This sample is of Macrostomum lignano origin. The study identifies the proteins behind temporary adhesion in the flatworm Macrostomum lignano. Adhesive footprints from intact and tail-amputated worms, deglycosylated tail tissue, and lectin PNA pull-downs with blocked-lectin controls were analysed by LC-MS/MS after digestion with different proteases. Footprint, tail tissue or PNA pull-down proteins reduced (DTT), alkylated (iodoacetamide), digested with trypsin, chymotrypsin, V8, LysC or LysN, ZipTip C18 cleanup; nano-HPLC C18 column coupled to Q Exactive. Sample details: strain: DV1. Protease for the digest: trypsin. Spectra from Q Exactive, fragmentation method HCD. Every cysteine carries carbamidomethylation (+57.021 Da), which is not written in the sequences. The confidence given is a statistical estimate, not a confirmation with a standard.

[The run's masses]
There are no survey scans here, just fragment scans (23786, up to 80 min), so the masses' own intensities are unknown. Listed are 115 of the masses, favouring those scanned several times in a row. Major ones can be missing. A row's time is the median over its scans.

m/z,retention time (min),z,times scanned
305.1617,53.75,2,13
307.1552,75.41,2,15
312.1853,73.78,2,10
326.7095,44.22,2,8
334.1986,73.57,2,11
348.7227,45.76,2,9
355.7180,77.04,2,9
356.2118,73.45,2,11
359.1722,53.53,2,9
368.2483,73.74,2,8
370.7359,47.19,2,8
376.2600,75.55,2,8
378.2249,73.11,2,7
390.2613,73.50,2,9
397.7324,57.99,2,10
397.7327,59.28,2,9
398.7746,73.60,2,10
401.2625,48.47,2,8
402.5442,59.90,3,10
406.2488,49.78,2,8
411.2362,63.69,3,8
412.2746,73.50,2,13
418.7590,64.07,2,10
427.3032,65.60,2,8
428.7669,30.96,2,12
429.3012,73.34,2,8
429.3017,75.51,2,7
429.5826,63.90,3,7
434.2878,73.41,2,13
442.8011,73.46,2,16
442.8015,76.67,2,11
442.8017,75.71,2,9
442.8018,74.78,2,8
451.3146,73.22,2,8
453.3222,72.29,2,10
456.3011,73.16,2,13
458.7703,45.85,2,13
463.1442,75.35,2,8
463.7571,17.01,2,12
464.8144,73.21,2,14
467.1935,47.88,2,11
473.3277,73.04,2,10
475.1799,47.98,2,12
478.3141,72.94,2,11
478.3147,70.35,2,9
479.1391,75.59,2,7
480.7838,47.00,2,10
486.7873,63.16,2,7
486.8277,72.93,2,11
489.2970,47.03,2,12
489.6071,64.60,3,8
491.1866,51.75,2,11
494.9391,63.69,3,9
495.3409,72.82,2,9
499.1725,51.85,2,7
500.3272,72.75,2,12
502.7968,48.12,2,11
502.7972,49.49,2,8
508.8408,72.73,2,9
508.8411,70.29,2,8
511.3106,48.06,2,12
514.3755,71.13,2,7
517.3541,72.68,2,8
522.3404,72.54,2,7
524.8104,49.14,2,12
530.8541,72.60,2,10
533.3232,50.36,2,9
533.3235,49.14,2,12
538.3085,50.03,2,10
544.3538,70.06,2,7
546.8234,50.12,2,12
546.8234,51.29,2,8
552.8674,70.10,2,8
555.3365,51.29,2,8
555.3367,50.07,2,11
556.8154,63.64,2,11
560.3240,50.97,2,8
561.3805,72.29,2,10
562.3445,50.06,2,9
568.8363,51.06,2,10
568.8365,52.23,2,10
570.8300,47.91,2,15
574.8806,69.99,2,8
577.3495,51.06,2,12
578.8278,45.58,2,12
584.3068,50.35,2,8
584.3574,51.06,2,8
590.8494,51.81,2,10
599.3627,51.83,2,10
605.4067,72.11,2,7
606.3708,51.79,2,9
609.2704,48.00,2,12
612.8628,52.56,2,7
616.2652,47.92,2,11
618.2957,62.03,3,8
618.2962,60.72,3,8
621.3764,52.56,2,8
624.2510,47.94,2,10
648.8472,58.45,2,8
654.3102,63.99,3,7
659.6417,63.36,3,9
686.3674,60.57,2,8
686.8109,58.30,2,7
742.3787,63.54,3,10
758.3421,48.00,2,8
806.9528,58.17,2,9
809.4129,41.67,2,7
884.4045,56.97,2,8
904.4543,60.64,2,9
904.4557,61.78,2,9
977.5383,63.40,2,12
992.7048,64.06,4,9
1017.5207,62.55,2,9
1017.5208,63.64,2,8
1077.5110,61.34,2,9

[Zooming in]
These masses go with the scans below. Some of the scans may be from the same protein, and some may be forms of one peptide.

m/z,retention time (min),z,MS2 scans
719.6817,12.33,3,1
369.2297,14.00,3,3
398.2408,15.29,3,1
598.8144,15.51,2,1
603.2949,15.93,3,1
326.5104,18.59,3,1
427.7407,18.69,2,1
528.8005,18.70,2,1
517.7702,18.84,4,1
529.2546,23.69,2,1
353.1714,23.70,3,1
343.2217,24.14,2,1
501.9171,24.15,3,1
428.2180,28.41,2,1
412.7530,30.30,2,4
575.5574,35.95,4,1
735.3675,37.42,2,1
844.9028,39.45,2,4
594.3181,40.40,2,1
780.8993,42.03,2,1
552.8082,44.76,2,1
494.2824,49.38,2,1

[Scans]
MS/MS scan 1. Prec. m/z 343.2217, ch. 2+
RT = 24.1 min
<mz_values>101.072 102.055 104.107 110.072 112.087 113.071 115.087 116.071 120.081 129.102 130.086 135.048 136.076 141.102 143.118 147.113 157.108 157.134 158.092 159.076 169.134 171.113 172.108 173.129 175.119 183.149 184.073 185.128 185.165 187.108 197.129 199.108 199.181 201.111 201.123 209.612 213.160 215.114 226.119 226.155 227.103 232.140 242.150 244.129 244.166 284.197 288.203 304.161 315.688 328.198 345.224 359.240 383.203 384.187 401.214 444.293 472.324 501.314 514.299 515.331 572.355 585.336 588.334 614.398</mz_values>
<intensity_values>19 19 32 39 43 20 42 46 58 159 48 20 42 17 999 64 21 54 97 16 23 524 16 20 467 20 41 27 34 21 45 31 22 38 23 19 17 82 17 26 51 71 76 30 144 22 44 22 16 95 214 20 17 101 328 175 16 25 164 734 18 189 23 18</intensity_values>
Matched peaks:
mz,ion
143.118,a2
515.331,y5
171.113,b2
175.119,y1
345.224,y3
444.293,y4
158.092,y1-NH3
328.198,y3-NH3
215.114,y2-NH3
242.150,b3
232.140,y2
112.087,R-NH3 immonium
185.165,int(VI-CO)
284.197,int(AVI)
157.108,y1-H2O
614.398,y6
213.160,int(VI)
Peptide matches: {"AVAVIGR": 0.50, "AVAVLGR": 0.50}
Mass alone cannot separate the I and L versions.
Protein: EGF-like domain-containing protein (BOX15_Mlig012944g1, A0A267FXG6)

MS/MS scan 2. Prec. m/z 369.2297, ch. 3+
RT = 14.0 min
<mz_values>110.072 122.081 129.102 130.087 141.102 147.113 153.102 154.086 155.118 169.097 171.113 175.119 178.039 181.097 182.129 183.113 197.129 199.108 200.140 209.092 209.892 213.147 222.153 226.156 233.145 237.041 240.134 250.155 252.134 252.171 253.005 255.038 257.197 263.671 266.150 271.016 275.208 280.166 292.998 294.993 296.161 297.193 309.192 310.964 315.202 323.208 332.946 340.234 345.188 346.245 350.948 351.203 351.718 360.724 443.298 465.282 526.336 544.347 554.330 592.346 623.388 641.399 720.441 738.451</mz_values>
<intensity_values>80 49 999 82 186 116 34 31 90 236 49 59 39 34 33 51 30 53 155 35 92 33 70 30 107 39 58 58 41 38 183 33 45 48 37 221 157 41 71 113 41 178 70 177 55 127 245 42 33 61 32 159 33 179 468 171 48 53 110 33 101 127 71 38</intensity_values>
Matched peaks:
mz,ion
129.102,y1-H2O
443.298,y4
360.724,y7-H2O(2+)
297.193,b3
465.282,b5
351.203,b4-NH3
275.208,y2
200.140,b2
641.399,y6
147.113,y1
233.145,b5(2+)
623.388,y6-H2O
130.087,y1-NH3
720.441,y7-H2O
222.153,y4(2+)
346.245,y3
240.134,int(APA)
544.347,y5
183.113,b2-NH3
263.671,y5-H2O(2+)
526.336,y5-H2O
257.197,y2-H2O
296.161,int(PPT)
280.166,b3-NH3
738.451,y7
266.150,int(PAP)
182.129,b2-H2O
592.346,int(PPTPAK)
Peptide matches: {"KAPAPPTPAKK": 0.99}
Protein: Uncharacterized protein (BOX15_Mlig005866g2, A0A267GCL4)

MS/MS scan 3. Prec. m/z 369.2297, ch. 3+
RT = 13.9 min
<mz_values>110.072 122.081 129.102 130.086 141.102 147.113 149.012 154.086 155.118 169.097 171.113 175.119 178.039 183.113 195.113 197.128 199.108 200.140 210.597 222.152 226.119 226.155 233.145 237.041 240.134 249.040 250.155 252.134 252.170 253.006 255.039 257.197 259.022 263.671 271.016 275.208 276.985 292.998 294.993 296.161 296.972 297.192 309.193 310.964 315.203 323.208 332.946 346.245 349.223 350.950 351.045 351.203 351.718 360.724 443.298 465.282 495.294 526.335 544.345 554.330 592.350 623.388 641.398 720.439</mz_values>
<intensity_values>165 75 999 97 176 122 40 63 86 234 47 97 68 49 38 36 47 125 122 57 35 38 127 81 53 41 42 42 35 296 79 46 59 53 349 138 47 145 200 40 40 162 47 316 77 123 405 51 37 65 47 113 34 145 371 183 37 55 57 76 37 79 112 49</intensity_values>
Same precursor as scan 2 and at about the same time. Recurring here: that scan's b5(2+), y1, y2, y3, y4, y4(2+), y5 and y6.
Matched peaks:
mz,ion
129.102,y1-H2O
443.298,y4
465.282,b5
297.192,b3
360.724,y7-H2O(2+)
275.208,y2
233.145,b5(2+)
200.140,b2
147.113,y1
351.203,b4-NH3
641.398,y6
130.086,y1-NH3
623.388,y6-H2O
544.345,y5
222.152,y4(2+)
526.335,y5-H2O
240.134,int(APA)
263.671,y5-H2O(2+)
346.245,y3
183.113,b2-NH3
720.439,y7-H2O
257.197,y2-H2O
296.161,int(PPT)
495.294,int(PTPAK)
592.350,int(PPTPAK)
Peptide matches: {"KAPAPPTPAKK": 0.99}
Protein: Uncharacterized protein (BOX15_Mlig005866g2, A0A267GCL4)

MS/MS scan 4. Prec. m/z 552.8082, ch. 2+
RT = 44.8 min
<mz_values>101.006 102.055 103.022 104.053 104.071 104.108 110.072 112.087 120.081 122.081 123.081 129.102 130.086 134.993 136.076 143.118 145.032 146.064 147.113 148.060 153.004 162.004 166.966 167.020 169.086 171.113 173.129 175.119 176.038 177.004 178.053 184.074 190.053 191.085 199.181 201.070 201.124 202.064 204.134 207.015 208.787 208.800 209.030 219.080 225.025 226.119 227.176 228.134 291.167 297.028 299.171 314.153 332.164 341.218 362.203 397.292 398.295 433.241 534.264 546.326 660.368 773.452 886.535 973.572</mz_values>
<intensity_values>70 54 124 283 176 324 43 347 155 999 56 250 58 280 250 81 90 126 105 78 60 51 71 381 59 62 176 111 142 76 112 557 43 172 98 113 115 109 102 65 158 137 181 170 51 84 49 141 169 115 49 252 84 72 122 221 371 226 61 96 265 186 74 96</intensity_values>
Matched peaks:
mz,ion
104.053,M immonium
660.368,y7
314.153,b3-H2O
129.102,y1-H2O
433.241,y5
773.452,y8
191.085,a2
219.080,b2
291.167,y3
362.203,y4
201.070,b2-H2O
147.113,y1
204.134,y2
973.572,y10
546.326,y6
332.164,b3
886.535,y9
341.218,int(LLN)
130.086,y1-NH3
299.171,int(NIA)
Peptide matches: {"MSLLNIAASGK": 0.99}
Protein: Uncharacterized protein (BOX15_Mlig007013g1, A0A267GFN8)

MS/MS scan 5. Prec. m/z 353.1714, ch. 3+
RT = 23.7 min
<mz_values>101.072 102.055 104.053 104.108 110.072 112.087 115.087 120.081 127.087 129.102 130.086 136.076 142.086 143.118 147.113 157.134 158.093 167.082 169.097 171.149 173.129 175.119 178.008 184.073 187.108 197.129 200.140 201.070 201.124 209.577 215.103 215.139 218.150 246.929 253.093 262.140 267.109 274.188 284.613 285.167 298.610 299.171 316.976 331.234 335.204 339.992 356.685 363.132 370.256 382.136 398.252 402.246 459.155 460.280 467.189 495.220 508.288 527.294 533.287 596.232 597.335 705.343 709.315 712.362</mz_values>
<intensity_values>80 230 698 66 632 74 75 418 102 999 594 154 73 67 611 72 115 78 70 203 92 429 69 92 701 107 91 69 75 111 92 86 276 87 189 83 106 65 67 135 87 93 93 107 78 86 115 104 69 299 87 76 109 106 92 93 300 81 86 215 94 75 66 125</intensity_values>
Matched peaks:
mz,ion
129.102,y1-H2O
104.053,M immonium
110.072,H immonium
147.113,y1
130.086,y1-NH3
382.136,int(DHE)
218.150,y2
102.055,E immonium
712.362,y6
356.685,y6(2+)
331.234,y3
460.280,y4
597.335,y5
495.220,int(DHEI)
299.171,y5(2+)
467.189,int(DVDH)
200.140,y2-H2O
201.124,y2-NH3
Peptide matches: {"MDVDHEIAK": 0.99}
Protein: T-complex protein 1 subunit epsilon (A0A1I8GG38)
Looks chimeric with: RQLEMQVR, 3+, precursor 353.86. Ions: y1 175.119, y2 274.188, b2 285.167, b3 398.252, y3 402.246, b4 527.294, y4 533.287

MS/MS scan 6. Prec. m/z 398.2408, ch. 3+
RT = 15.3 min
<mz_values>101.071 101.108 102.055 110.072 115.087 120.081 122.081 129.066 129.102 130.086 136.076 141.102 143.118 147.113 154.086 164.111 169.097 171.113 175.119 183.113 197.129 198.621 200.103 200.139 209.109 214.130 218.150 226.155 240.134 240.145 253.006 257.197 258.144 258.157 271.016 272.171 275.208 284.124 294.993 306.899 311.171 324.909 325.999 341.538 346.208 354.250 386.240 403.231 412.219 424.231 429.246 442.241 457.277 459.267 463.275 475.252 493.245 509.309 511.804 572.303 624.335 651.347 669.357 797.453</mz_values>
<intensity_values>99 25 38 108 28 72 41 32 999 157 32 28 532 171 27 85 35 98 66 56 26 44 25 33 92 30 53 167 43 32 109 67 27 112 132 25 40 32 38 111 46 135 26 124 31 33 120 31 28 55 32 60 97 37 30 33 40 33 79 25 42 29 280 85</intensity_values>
Matched peaks:
mz,ion
129.102,y1-H2O
143.118,a2
669.357,y7
147.113,y1
130.086,y1-NH3
341.538,y10(3+)
386.240,y4
171.113,b2
457.277,y5
797.453,y8
511.804,y10(2+)
218.150,y2
311.171,int(APAA)
240.134,int(APA)
200.139,y2-H2O
354.250,int(PKK)
284.124,int(PDA)
463.275,y9(2+)
651.347,y7-H2O
412.219,int(KPDA)
101.108,K immonium
572.303,y6
Peptide matches: {"AVPKKPDAPAAK": 0.99}
Protein: Uncharacterized protein (BOX15_Mlig005866g2, A0A267GCL4)

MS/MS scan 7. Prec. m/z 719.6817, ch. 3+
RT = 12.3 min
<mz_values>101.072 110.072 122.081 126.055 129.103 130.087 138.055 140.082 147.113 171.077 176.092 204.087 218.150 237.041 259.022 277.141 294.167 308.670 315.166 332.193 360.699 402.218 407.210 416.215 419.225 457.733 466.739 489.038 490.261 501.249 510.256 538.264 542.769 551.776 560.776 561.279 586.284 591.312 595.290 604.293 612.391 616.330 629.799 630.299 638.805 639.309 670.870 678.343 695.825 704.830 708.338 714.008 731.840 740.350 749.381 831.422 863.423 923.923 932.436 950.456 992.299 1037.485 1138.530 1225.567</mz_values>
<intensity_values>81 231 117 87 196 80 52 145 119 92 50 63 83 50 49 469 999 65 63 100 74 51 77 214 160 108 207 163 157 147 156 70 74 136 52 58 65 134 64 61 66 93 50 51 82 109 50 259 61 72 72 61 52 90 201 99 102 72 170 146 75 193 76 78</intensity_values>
Matched peaks:
mz,ion
294.167,b2
277.141,b2-NH3
678.343,y7
110.072,H immonium
416.215,b7(2+)
466.739,b8(2+)
749.381,y8
129.103,y1-H2O
1037.485,y11
932.436,y19(2+)
419.225,y4
490.261,y5
510.256,b9(2+)
501.249,b9-H2O(2+)
950.456,y10
551.776,b10-H2O(2+)
591.312,y6
147.113,y1
639.309,int(PPQSQT)
457.733,b8-H2O(2+)
863.423,y9
332.193,y3
831.422,b7
616.330,b5
740.350,b14(2+)
218.150,y2
638.805,b12-H2O(2+)
101.072,Q immonium
130.087,y1-NH3
1225.567,y13
407.210,b7-H2O(2+)
1138.530,y12
704.830,b13(2+)
923.923,y19-NH3(2+)
538.264,int(PPQSQ)
308.670,b5(2+)
595.290,b11-H2O(2+)
315.166,y3-NH3
714.008,precursor-NH3(3+)
604.293,b11(2+)
695.825,b13-H2O(2+)
561.279,b10(2+) iso1
731.840,b14-NH3(2+)
560.776,b10(2+)
Peptide matches: {"HRPPQSQTSTSSNASTASNAK": 0.99}
Protein: LsmAD domain-containing protein (BOX15_Mlig023235g2, A0A267DLH5)

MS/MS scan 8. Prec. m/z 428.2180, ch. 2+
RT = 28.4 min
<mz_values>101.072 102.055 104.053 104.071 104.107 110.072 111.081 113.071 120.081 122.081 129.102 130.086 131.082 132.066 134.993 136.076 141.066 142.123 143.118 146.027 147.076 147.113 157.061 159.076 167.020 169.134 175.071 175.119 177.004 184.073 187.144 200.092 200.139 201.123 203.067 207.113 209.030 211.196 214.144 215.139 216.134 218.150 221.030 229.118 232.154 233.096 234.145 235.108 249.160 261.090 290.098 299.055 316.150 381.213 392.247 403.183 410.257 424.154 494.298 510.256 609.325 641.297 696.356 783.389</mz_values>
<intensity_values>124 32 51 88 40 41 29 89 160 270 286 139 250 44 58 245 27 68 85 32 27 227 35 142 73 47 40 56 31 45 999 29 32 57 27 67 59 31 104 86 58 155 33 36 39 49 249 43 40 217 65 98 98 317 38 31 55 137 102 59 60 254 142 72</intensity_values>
Matched peaks:
mz,ion
187.144,a2
381.213,y3
129.102,y1-H2O
641.297,y5
136.076,Y immonium
147.113,y1
218.150,y2
130.086,y1-NH3
424.154,int(MEY)
215.139,b2
510.256,y4
201.123,y2-NH3
104.053,M immonium
102.055,E immonium
200.139,y2-H2O
Peptide matches: {"TIMEYAK": 0.99}
Protein: Uncharacterized protein (BOX15_Mlig007013g1, A0A267GFN8)

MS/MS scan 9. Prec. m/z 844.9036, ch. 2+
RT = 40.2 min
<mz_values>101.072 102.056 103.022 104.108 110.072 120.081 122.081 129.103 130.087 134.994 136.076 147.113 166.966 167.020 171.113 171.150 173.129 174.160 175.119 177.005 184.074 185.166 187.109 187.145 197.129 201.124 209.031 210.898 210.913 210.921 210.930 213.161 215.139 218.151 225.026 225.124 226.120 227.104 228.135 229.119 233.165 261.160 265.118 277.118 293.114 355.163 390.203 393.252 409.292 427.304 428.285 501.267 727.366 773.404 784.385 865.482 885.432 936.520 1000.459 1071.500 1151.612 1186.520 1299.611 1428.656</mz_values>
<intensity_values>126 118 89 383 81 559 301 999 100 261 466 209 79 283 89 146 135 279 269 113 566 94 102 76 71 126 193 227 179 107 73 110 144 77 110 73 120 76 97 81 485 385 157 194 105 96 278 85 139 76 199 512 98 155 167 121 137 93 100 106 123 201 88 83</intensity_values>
Matched peaks:
mz,ion
129.103,y1-H2O
120.081,F immonium
501.267,y4
233.165,a2
261.160,b2
390.203,b3
147.113,y1
1186.520,y11
784.385,y7
885.432,y8
101.072,Q immonium
102.056,E immonium
1071.500,y10
130.087,y1-NH3
1000.459,y9
727.366,y6
355.163,int(EPQ)
1299.611,y12
1428.656,y13
Peptide matches: {"IFELDADTGPEPQEK": 0.99}
Protein: Aminopeptidase (A0A1I8FNQ2)
Looks chimeric with: YEGGMGSAAGQSSLFVK, 2+, precursor 844.90. Ions: b2 293.114, y3 393.252, y8 865.482, y9 936.520, y12 1151.612

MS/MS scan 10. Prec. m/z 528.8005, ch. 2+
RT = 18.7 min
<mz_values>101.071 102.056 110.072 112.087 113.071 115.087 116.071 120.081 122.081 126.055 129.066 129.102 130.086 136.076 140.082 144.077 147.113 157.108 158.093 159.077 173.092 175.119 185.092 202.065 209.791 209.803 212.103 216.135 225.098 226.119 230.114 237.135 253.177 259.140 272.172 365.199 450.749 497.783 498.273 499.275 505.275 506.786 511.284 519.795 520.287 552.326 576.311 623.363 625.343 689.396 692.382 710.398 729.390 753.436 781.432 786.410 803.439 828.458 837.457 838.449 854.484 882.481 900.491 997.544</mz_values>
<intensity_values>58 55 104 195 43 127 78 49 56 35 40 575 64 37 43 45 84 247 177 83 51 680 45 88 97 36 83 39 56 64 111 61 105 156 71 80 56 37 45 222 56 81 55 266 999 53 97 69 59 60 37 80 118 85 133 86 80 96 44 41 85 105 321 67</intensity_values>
Matched peaks:
mz,ion
520.287,precursor-NH3(2+)
175.119,y1
900.491,y9
519.795,precursor-H2O(2+)
157.108,y1-H2O
112.087,R-NH3 immonium
158.093,y1-NH3
259.140,y2-NH3
781.432,b8
230.114,int(AAS)
882.481,b9
576.311,y6
786.410,y8-NH3
854.484,a9
753.436,a8
159.077,int(AS)
212.103,int(PN)
803.439,y8
710.398,b7
623.363,b6
237.135,b2-NH3
689.396,y7
450.749,y9(2+)
505.275,y5
552.326,b5
173.092,int(AT)
692.382,b7-H2O
Peptide matches: {"RPNLAASATR": 0.99}
Protein: Pulmonary surfactant-associated protein B (BOX15_Mlig011638g1, A0A267FH96)

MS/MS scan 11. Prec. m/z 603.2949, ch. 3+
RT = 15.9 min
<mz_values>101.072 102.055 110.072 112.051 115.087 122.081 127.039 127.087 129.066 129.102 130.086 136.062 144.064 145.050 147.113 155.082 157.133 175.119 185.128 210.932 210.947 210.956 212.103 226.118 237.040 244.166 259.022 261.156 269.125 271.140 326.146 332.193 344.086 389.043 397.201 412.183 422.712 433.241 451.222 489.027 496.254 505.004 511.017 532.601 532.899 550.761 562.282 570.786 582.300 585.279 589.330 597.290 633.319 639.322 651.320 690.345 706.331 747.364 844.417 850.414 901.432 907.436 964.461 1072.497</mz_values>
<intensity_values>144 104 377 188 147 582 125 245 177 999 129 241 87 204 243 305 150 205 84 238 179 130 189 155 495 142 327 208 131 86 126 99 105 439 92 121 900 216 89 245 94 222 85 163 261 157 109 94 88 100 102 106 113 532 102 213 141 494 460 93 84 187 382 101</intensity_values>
Matched peaks:
mz,ion
129.102,y1-H2O
422.712,y9(2+)
639.322,b8
747.364,y8
844.417,y9
964.461,b13
147.113,y1
433.241,y4
690.345,y7
261.156,y2
212.103,int(GPG)
907.436,b12
550.761,b15-H2O(2+)
101.072,Q immonium
706.331,y17(2+)
269.125,int(GPGG)
130.086,y1-NH3
326.146,int(PGGGG)
412.183,int(PGGAE)
633.319,y6
562.282,y5
597.290,precursor-H2O(3+)
102.055,E immonium
1072.497,y13
585.279,y14(2+)
332.193,y3
850.414,b11
397.201,b10(2+)
451.222,y10(2+)
582.300,b7
901.432,y10
Peptide matches: {"KGPGGQGGPGGGGPGGAETANK": 0.99}
Protein: Dynein light intermediate chain (BOX15_Mlig032465g2, A0A267EUZ8)

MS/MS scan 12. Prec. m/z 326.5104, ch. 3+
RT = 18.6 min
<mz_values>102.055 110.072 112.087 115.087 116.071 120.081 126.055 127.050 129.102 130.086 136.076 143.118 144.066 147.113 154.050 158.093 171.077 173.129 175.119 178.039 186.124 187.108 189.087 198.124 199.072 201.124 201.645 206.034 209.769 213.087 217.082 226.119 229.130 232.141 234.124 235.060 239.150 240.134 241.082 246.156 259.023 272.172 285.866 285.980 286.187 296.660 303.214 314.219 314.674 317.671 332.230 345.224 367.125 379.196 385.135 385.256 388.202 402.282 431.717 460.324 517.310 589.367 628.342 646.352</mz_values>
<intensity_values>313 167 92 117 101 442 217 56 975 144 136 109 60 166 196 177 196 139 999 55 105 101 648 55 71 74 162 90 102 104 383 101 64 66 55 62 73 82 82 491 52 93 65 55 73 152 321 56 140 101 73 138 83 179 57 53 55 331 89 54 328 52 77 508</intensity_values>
Matched peaks:
mz,ion
175.119,y1
646.352,y5
402.282,y3
517.310,y4
303.214,y2
102.055,E immonium
158.093,y1-NH3
201.645,y3(2+)
314.674,y5-H2O(2+)
112.087,R-NH3 immonium
628.342,y5-H2O
286.187,y2-NH3
385.256,y3-NH3
Peptide matches: {"M(ox)IAEDVKR": 0.65, "another sequence or form": 0.35}
Protein: Histidine decarboxylase (A0A1I8IK80), if the peptide is right

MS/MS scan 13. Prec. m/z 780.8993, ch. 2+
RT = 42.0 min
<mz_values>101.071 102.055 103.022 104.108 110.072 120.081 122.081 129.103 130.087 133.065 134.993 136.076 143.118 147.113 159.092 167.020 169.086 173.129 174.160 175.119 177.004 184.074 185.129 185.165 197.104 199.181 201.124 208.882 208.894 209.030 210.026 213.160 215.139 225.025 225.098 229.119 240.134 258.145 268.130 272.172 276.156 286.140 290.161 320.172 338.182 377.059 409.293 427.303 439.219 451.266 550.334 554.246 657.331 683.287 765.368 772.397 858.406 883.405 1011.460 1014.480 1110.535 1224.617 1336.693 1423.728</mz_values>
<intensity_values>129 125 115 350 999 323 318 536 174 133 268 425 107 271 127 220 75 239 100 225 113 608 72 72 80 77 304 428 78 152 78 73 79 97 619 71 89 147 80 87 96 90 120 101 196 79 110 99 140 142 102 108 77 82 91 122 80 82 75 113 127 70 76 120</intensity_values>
Matched peaks:
mz,ion
110.072,H immonium
225.098,b2
129.103,y1-H2O
136.076,Y immonium
147.113,y1
338.182,b3
130.087,y1-NH3
258.145,y2-H2O
451.266,b4
439.219,y3
101.071,Q immonium
1110.535,y9
102.055,E immonium
1423.728,y12
554.246,y4
550.334,b5
320.172,b3-H2O
276.156,y2
683.287,y5
883.405,y7
197.104,a2
1336.693,y11
1011.460,y8
Peptide matches: {"HSLLVQTVEDYEK": 0.99}
Protein: T-complex protein 1 subunit epsilon (A0A1I8GG38)

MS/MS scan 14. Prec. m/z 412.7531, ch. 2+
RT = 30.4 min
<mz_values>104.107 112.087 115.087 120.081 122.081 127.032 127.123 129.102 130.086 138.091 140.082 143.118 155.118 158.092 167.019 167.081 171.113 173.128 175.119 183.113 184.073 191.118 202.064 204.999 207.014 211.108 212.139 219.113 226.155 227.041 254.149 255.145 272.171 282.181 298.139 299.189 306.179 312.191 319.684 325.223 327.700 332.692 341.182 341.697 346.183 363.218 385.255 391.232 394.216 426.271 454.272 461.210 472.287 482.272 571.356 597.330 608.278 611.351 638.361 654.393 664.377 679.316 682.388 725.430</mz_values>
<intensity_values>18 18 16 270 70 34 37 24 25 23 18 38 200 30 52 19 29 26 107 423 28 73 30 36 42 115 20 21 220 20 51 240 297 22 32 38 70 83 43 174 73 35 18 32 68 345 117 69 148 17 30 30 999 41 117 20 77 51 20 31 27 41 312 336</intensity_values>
Matched peaks:
mz,ion
272.171,y2
255.145,y2-NH3
175.119,y1
158.092,y1-NH3
282.181,b3
112.087,R-NH3 immonium
Peptide matches: {"LAPTVAPR": 0.15, "VKDPPLR": 0.15, "another sequence or form": 0.70}
The evidence is split between these peptides.
Protein: Uncharacterized protein (BOX15_Mlig022622g2, A0A267DFP3), if the peptide is right

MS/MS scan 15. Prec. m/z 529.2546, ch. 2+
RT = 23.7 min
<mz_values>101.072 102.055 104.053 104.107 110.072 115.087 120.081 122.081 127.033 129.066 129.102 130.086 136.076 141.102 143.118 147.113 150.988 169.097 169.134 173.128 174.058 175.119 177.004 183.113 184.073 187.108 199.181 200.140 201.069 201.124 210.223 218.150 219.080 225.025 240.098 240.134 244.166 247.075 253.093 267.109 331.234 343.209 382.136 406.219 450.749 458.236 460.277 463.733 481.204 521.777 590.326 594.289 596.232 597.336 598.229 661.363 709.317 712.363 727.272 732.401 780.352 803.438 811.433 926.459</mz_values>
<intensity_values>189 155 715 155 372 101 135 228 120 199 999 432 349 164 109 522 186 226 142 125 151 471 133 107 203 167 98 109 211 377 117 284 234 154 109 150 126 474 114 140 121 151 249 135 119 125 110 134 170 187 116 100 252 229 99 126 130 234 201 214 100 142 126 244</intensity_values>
The same neutral mass as scan 5, in a different charge state and at about the same time. Recurring here: that scan's y1, y2, y3, y4, y5 and y6.
Matched peaks:
mz,ion
129.102,y1-H2O
104.053,M immonium
147.113,y1
247.075,b2
130.086,y1-NH3
201.124,y2-NH3
110.072,H immonium
218.150,y2
382.136,int(DHE)
926.459,y8
219.080,a2
712.363,y6
597.336,y5
727.272,b6
481.204,int(VDHE)
102.055,E immonium
406.219,y7(2+)
463.733,y8(2+)
811.433,y7
331.234,y3
460.277,y4
200.140,y2-H2O
598.229,b5
Peptide matches: {"MDVDHEIAK": 0.99}
Protein: T-complex protein 1 subunit epsilon (A0A1I8GG38)

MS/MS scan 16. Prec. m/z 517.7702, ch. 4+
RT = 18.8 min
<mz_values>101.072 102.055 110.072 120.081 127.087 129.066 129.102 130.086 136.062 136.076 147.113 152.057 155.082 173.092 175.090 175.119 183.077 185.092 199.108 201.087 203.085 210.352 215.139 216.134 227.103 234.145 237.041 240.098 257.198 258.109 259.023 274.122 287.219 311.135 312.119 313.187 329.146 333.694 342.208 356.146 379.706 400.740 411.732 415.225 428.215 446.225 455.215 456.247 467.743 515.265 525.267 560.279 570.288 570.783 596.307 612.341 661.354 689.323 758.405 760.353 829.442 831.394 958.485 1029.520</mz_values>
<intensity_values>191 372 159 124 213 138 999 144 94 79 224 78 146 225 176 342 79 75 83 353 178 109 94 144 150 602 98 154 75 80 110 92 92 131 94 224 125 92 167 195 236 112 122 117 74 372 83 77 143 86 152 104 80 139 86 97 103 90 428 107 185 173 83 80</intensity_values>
Matched peaks:
mz,ion
129.102,b2(2+)
234.145,y2
758.405,y7
446.225,y4
102.055,E immonium
201.087,int(AE)
379.706,y7(2+)
173.092,int(AE-CO)
147.113,y1
313.187,int(PSK)
356.146,int(PEE)
101.072,Q immonium
829.442,y8
175.090,y3(2+)
240.098,int(EQ-H2O)
525.267,int(PSKPD)
227.103,int(PE)
130.086,y1-NH3
216.134,y2-H2O
570.783,y11-NH3(2+)
311.135,int(AEQ-H2O)
329.146,int(AEQ)
415.225,y8(2+)
661.354,y6
612.341,b5
515.265,y10(2+)
455.215,int(PEEV)
199.108,int(PE-CO)
958.485,y9
258.109,int(EQ)
1029.520,y10
570.288,y11-H2O(2+)
183.077,int(AE-H2O)
456.247,b8(2+)
257.198,b2
185.092,int(PS)
428.215,y4-H2O
Peptide matches: {"KKPEEVAEQAEAPSKPDSK": 0.99}
Protein: Uncharacterized protein (BOX15_Mlig005866g2, A0A267GCL4)

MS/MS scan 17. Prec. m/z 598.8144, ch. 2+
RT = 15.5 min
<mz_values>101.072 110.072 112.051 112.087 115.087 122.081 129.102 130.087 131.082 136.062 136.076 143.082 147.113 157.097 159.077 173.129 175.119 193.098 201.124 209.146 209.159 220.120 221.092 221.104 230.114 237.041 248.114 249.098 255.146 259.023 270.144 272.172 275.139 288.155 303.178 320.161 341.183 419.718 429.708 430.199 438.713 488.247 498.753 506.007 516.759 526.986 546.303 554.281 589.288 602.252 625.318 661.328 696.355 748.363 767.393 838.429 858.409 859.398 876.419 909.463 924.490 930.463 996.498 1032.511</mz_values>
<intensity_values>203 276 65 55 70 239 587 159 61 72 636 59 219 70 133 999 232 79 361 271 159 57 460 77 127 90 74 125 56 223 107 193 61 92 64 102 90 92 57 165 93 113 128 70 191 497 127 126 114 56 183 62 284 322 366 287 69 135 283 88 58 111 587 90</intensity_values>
Matched peaks:
mz,ion
173.129,a2
996.498,y10
767.393,y7
201.124,b2
838.429,y8
696.355,y6
110.072,H immonium
175.119,y1
101.072,Q immonium
625.318,y5
159.077,int(SA)
498.753,y10(2+)
230.114,int(SAA)
554.281,y4
270.144,b3-H2O
419.718,y8(2+)
288.155,b3
341.183,b4-H2O
909.463,y9
115.087,int(AA-CO)
303.178,y2
131.082,int(SA-CO)
143.082,int(AA)
112.087,R-NH3 immonium
Peptide matches: {"TVSAAAAANHQR": 0.90}
Protein: LsmAD domain-containing protein (BOX15_Mlig023235g2, A0A267DLH5)

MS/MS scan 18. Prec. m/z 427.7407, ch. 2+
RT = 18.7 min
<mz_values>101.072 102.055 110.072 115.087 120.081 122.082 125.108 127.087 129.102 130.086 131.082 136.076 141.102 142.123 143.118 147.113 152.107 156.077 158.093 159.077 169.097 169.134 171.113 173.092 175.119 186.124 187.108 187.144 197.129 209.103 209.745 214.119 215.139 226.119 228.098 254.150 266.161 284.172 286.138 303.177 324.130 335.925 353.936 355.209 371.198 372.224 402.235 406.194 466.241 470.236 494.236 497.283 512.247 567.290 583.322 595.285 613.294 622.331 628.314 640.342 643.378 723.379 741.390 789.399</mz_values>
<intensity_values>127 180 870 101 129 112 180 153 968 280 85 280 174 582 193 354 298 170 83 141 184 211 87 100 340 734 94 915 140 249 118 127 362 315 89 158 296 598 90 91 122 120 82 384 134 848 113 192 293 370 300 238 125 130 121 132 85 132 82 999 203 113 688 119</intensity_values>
Matched peaks:
mz,ion
640.342,y6
129.102,y1-H2O
187.144,a2
110.072,H immonium
741.390,y7
284.172,y2
355.209,y3
470.236,y4
215.139,b2
147.113,y1
266.161,y2-H2O
130.086,y1-NH3
254.150,b3-H2O
197.129,b2-H2O
371.198,y7(2+)
622.331,y6-H2O
324.130,int(DAH)
583.322,y5
723.379,y7-H2O
286.138,int(GID)
Peptide matches: {"LTGIDAHK": 0.99}
Protein: T-complex protein 1 subunit epsilon (A0A1I8GG38)

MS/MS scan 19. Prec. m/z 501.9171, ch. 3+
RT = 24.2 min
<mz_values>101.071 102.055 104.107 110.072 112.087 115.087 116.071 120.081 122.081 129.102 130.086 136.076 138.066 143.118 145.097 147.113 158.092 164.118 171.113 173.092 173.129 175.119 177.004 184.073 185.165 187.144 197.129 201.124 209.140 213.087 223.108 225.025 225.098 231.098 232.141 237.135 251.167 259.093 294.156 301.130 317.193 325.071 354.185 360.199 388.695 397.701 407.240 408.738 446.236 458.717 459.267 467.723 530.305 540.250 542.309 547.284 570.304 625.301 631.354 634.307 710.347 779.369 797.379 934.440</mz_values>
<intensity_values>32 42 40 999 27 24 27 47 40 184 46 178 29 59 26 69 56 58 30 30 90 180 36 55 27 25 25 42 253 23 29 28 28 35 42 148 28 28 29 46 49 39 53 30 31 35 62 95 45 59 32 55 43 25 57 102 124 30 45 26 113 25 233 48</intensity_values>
Matched peaks:
mz,ion
110.072,H immonium
209.140,a2
797.379,y7
175.119,y1
136.076,Y immonium
237.135,b2
570.304,b5
710.347,y6
547.284,y5
407.240,b4
458.717,y8-H2O(2+)
143.118,int(GI-CO)
542.309,a5
158.092,y1-NH3
467.723,y8(2+)
354.185,b6(2+)
317.193,y3
934.440,y8
301.130,int(YH)
446.236,y4
102.055,E immonium
231.098,int(TE)
397.701,b7(2+)
388.695,b7-H2O(2+)
171.113,int(GI)
625.301,y11-H2O(2+)
294.156,b3
225.098,int(HS)
112.087,R-NH3 immonium
634.307,y11(2+)
779.369,y7-H2O
540.250,y9-H2O(2+)
213.087,int(TE-H2O)
Peptide matches: {"HVGIYHSYTEAAR": 0.99}
Protein: Deltameth_res domain-containing protein (BOX15_Mlig015429g10, A0A267DFA6)

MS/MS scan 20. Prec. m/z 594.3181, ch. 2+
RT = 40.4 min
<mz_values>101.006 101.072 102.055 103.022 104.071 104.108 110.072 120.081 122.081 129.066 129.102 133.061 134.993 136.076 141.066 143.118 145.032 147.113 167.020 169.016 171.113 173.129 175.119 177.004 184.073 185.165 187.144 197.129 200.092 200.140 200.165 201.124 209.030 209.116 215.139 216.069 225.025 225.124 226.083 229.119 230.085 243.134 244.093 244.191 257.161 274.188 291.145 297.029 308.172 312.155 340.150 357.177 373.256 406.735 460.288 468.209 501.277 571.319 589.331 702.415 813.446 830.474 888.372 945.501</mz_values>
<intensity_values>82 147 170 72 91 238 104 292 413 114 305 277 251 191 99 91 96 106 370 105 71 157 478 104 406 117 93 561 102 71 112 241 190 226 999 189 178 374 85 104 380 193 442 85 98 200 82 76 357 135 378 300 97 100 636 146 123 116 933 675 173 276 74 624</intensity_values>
Matched peaks:
mz,ion
215.139,a2
589.331,y5
702.415,y6
460.288,y4
945.501,y8
175.119,y1
244.093,int(DQ)
340.150,b3-H2O
225.124,b2-H2O
357.177,int(LDQ)
830.474,y7
201.124,int(LD-CO)
274.188,y2
243.134,b2
813.446,y7-NH3
102.055,a1
101.072,Q immonium
468.209,b4-H2O
571.319,y5-H2O
229.119,int(LD)
406.735,y7-H2O(2+)
257.161,y2-NH3
373.256,y3
Peptide matches: {"ELDQLESVVR": 0.99}
Protein: Caprin-1 dimerization domain-containing protein (BOX15_Mlig029713g1, A0A267F6Z1)

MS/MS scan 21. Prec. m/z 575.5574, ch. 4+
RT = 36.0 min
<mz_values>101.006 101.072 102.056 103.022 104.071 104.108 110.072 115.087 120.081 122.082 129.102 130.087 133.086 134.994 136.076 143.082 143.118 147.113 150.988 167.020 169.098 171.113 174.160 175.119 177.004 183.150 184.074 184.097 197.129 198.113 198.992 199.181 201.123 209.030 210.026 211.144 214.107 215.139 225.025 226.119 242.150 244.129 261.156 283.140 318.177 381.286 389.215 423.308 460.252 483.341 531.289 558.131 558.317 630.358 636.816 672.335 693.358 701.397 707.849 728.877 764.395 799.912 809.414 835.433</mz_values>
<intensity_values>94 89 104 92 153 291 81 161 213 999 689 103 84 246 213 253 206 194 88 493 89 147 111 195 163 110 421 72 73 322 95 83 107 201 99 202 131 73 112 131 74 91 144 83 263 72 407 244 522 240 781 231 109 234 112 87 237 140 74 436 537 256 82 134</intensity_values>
Matched peaks:
mz,ion
531.289,y6
129.102,y1-H2O
764.395,b15(2+)
460.252,y5
728.877,b14(2+)
389.215,y4
318.177,y3
799.912,b16(2+)
693.358,b13(2+)
630.358,y7
211.144,b2
147.113,y1
261.156,y2
701.397,y8
835.433,b17(2+)
183.150,a2
102.056,E immonium
130.087,y1-NH3
244.129,y2-NH3
110.072,H immonium
242.150,int(AAV)
Peptide matches: {"LPAPHEKPLSDEAAAAAVAAAGNK": 0.99}
Protein: Uncharacterized protein (BOX15_Mlig007013g1, A0A267GFN8)

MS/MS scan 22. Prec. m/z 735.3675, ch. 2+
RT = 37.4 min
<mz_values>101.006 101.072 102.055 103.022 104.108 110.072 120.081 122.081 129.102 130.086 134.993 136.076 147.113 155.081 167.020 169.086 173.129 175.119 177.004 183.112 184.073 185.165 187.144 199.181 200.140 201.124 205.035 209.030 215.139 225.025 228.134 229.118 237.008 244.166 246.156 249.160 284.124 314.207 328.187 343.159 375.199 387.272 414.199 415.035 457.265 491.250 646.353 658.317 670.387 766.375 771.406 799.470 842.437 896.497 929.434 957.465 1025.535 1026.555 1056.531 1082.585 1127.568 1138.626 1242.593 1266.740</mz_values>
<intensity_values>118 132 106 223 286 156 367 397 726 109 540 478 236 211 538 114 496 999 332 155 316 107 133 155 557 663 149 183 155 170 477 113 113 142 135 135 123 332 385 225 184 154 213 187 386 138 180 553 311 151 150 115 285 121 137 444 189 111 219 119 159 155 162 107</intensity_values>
Matched peaks:
mz,ion
175.119,y1
200.140,a2
658.317,y6
228.134,b2
957.465,y9
842.437,y8
343.159,b3
1056.531,y10
414.199,b4
375.199,y3
1242.593,y12
1127.568,y11
771.406,y7
246.156,y2
284.124,int(PAD)
102.055,E immonium
Peptide matches: {"NLDAVDALPADEAR": 0.99}
Protein: Uncharacterized protein (BOX15_Mlig005866g2, A0A267GCL4)

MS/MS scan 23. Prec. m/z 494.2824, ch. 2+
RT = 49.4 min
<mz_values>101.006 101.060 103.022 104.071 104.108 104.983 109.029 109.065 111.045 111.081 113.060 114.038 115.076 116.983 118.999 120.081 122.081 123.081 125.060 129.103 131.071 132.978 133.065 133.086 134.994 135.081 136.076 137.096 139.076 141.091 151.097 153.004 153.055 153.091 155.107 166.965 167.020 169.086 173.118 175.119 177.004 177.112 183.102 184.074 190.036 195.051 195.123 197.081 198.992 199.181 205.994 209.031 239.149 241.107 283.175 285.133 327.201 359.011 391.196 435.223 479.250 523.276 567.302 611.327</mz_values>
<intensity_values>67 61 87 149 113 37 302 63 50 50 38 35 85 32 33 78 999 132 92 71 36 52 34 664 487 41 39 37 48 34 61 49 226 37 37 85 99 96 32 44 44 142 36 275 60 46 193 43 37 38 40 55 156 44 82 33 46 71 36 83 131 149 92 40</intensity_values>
Matched peaks: nothing assigned
Peptide matches: no peptide assigned

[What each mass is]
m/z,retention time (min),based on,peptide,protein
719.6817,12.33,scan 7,HRPPQSQTSTSSNASTASNAK,LsmAD domain-containing protein (A0A267DLH5)
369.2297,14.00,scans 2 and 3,KAPAPPTPAKK,Uncharacterized protein (A0A267GCL4)
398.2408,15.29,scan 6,AVPKKPDAPAAK,Uncharacterized protein (A0A267GCL4)
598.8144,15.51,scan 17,TVSAAAAANHQR,LsmAD domain-containing protein (A0A267DLH5)
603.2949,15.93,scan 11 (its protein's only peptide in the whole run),KGPGGQGGPGGGGPGGAETANK,Dynein light intermediate chain (A0A267EUZ8) (rests on one peptide)
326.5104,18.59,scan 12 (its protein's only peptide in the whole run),M(ox)IAEDVKR (uncertain),"Histidine decarboxylase (A0A1I8IK80), if the peptide is right (rests on one peptide)"
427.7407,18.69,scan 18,LTGIDAHK,T-complex protein 1 subunit epsilon (A0A1I8GG38)
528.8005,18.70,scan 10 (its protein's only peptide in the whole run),RPNLAASATR,Pulmonary surfactant-associated protein B (A0A267FH96) (rests on one peptide)
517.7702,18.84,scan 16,KKPEEVAEQAEAPSKPDSK,Uncharacterized protein (A0A267GCL4)
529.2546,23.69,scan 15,MDVDHEIAK,T-complex protein 1 subunit epsilon (A0A1I8GG38)
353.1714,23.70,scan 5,MDVDHEIAK,T-complex protein 1 subunit epsilon (A0A1I8GG38)
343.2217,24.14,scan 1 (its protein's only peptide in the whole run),AVAVIGR (I or L uncertain),EGF-like domain-containing protein (A0A267FXG6) (rests on one peptide)
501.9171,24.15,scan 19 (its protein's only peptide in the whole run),HVGIYHSYTEAAR,Deltameth_res domain-containing protein (A0A267DFA6) (rests on one peptide)
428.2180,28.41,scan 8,TIMEYAK,Uncharacterized protein (A0A267GFN8)
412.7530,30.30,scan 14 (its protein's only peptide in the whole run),LAPTVAPR (only a guess),"Uncharacterized protein (A0A267DFP3), if the peptide is right (rests on one peptide)"
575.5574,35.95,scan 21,LPAPHEKPLSDEAAAAAVAAAGNK,Uncharacterized protein (A0A267GFN8)
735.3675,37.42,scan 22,NLDAVDALPADEAR,Uncharacterized protein (A0A267GCL4)
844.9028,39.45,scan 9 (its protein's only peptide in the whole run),IFELDADTGPEPQEK,Aminopeptidase (A0A1I8FNQ2) (rests on one peptide)
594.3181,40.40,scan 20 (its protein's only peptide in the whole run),ELDQLESVVR,Caprin-1 dimerization domain-containing protein (A0A267F6Z1) (rests on one peptide)
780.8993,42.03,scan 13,HSLLVQTVEDYEK,T-complex protein 1 subunit epsilon (A0A1I8GG38)
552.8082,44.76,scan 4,MSLLNIAASGK,Uncharacterized protein (A0A267GFN8)
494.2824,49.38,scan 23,unknown,-

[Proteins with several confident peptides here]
- Scans 2, 3, 6, 16 and 22: 4 peptides of Uncharacterized protein (BOX15_Mlig005866g2, A0A267GCL4). These scans cover residues 547-560, 704-722, 795-806 and 823-833 of its 1616 residues.
- Scans 4, 8 and 21: 3 peptides of Uncharacterized protein (BOX15_Mlig007013g1, A0A267GFN8). These scans cover residues 802-812, 818-824 and 836-859 of its 863 residues.
- Scans 5, 13, 15 and 18: 3 peptides of T-complex protein 1 subunit epsilon (A0A1I8GG38). These scans cover residues 33-40, 86-94 and 269-281 of its 553 residues.
- Scans 7 and 17: 2 peptides of LsmAD domain-containing protein (BOX15_Mlig023235g2, A0A267DLH5). These scans cover residues 157-168 and 226-246 of its 996 residues.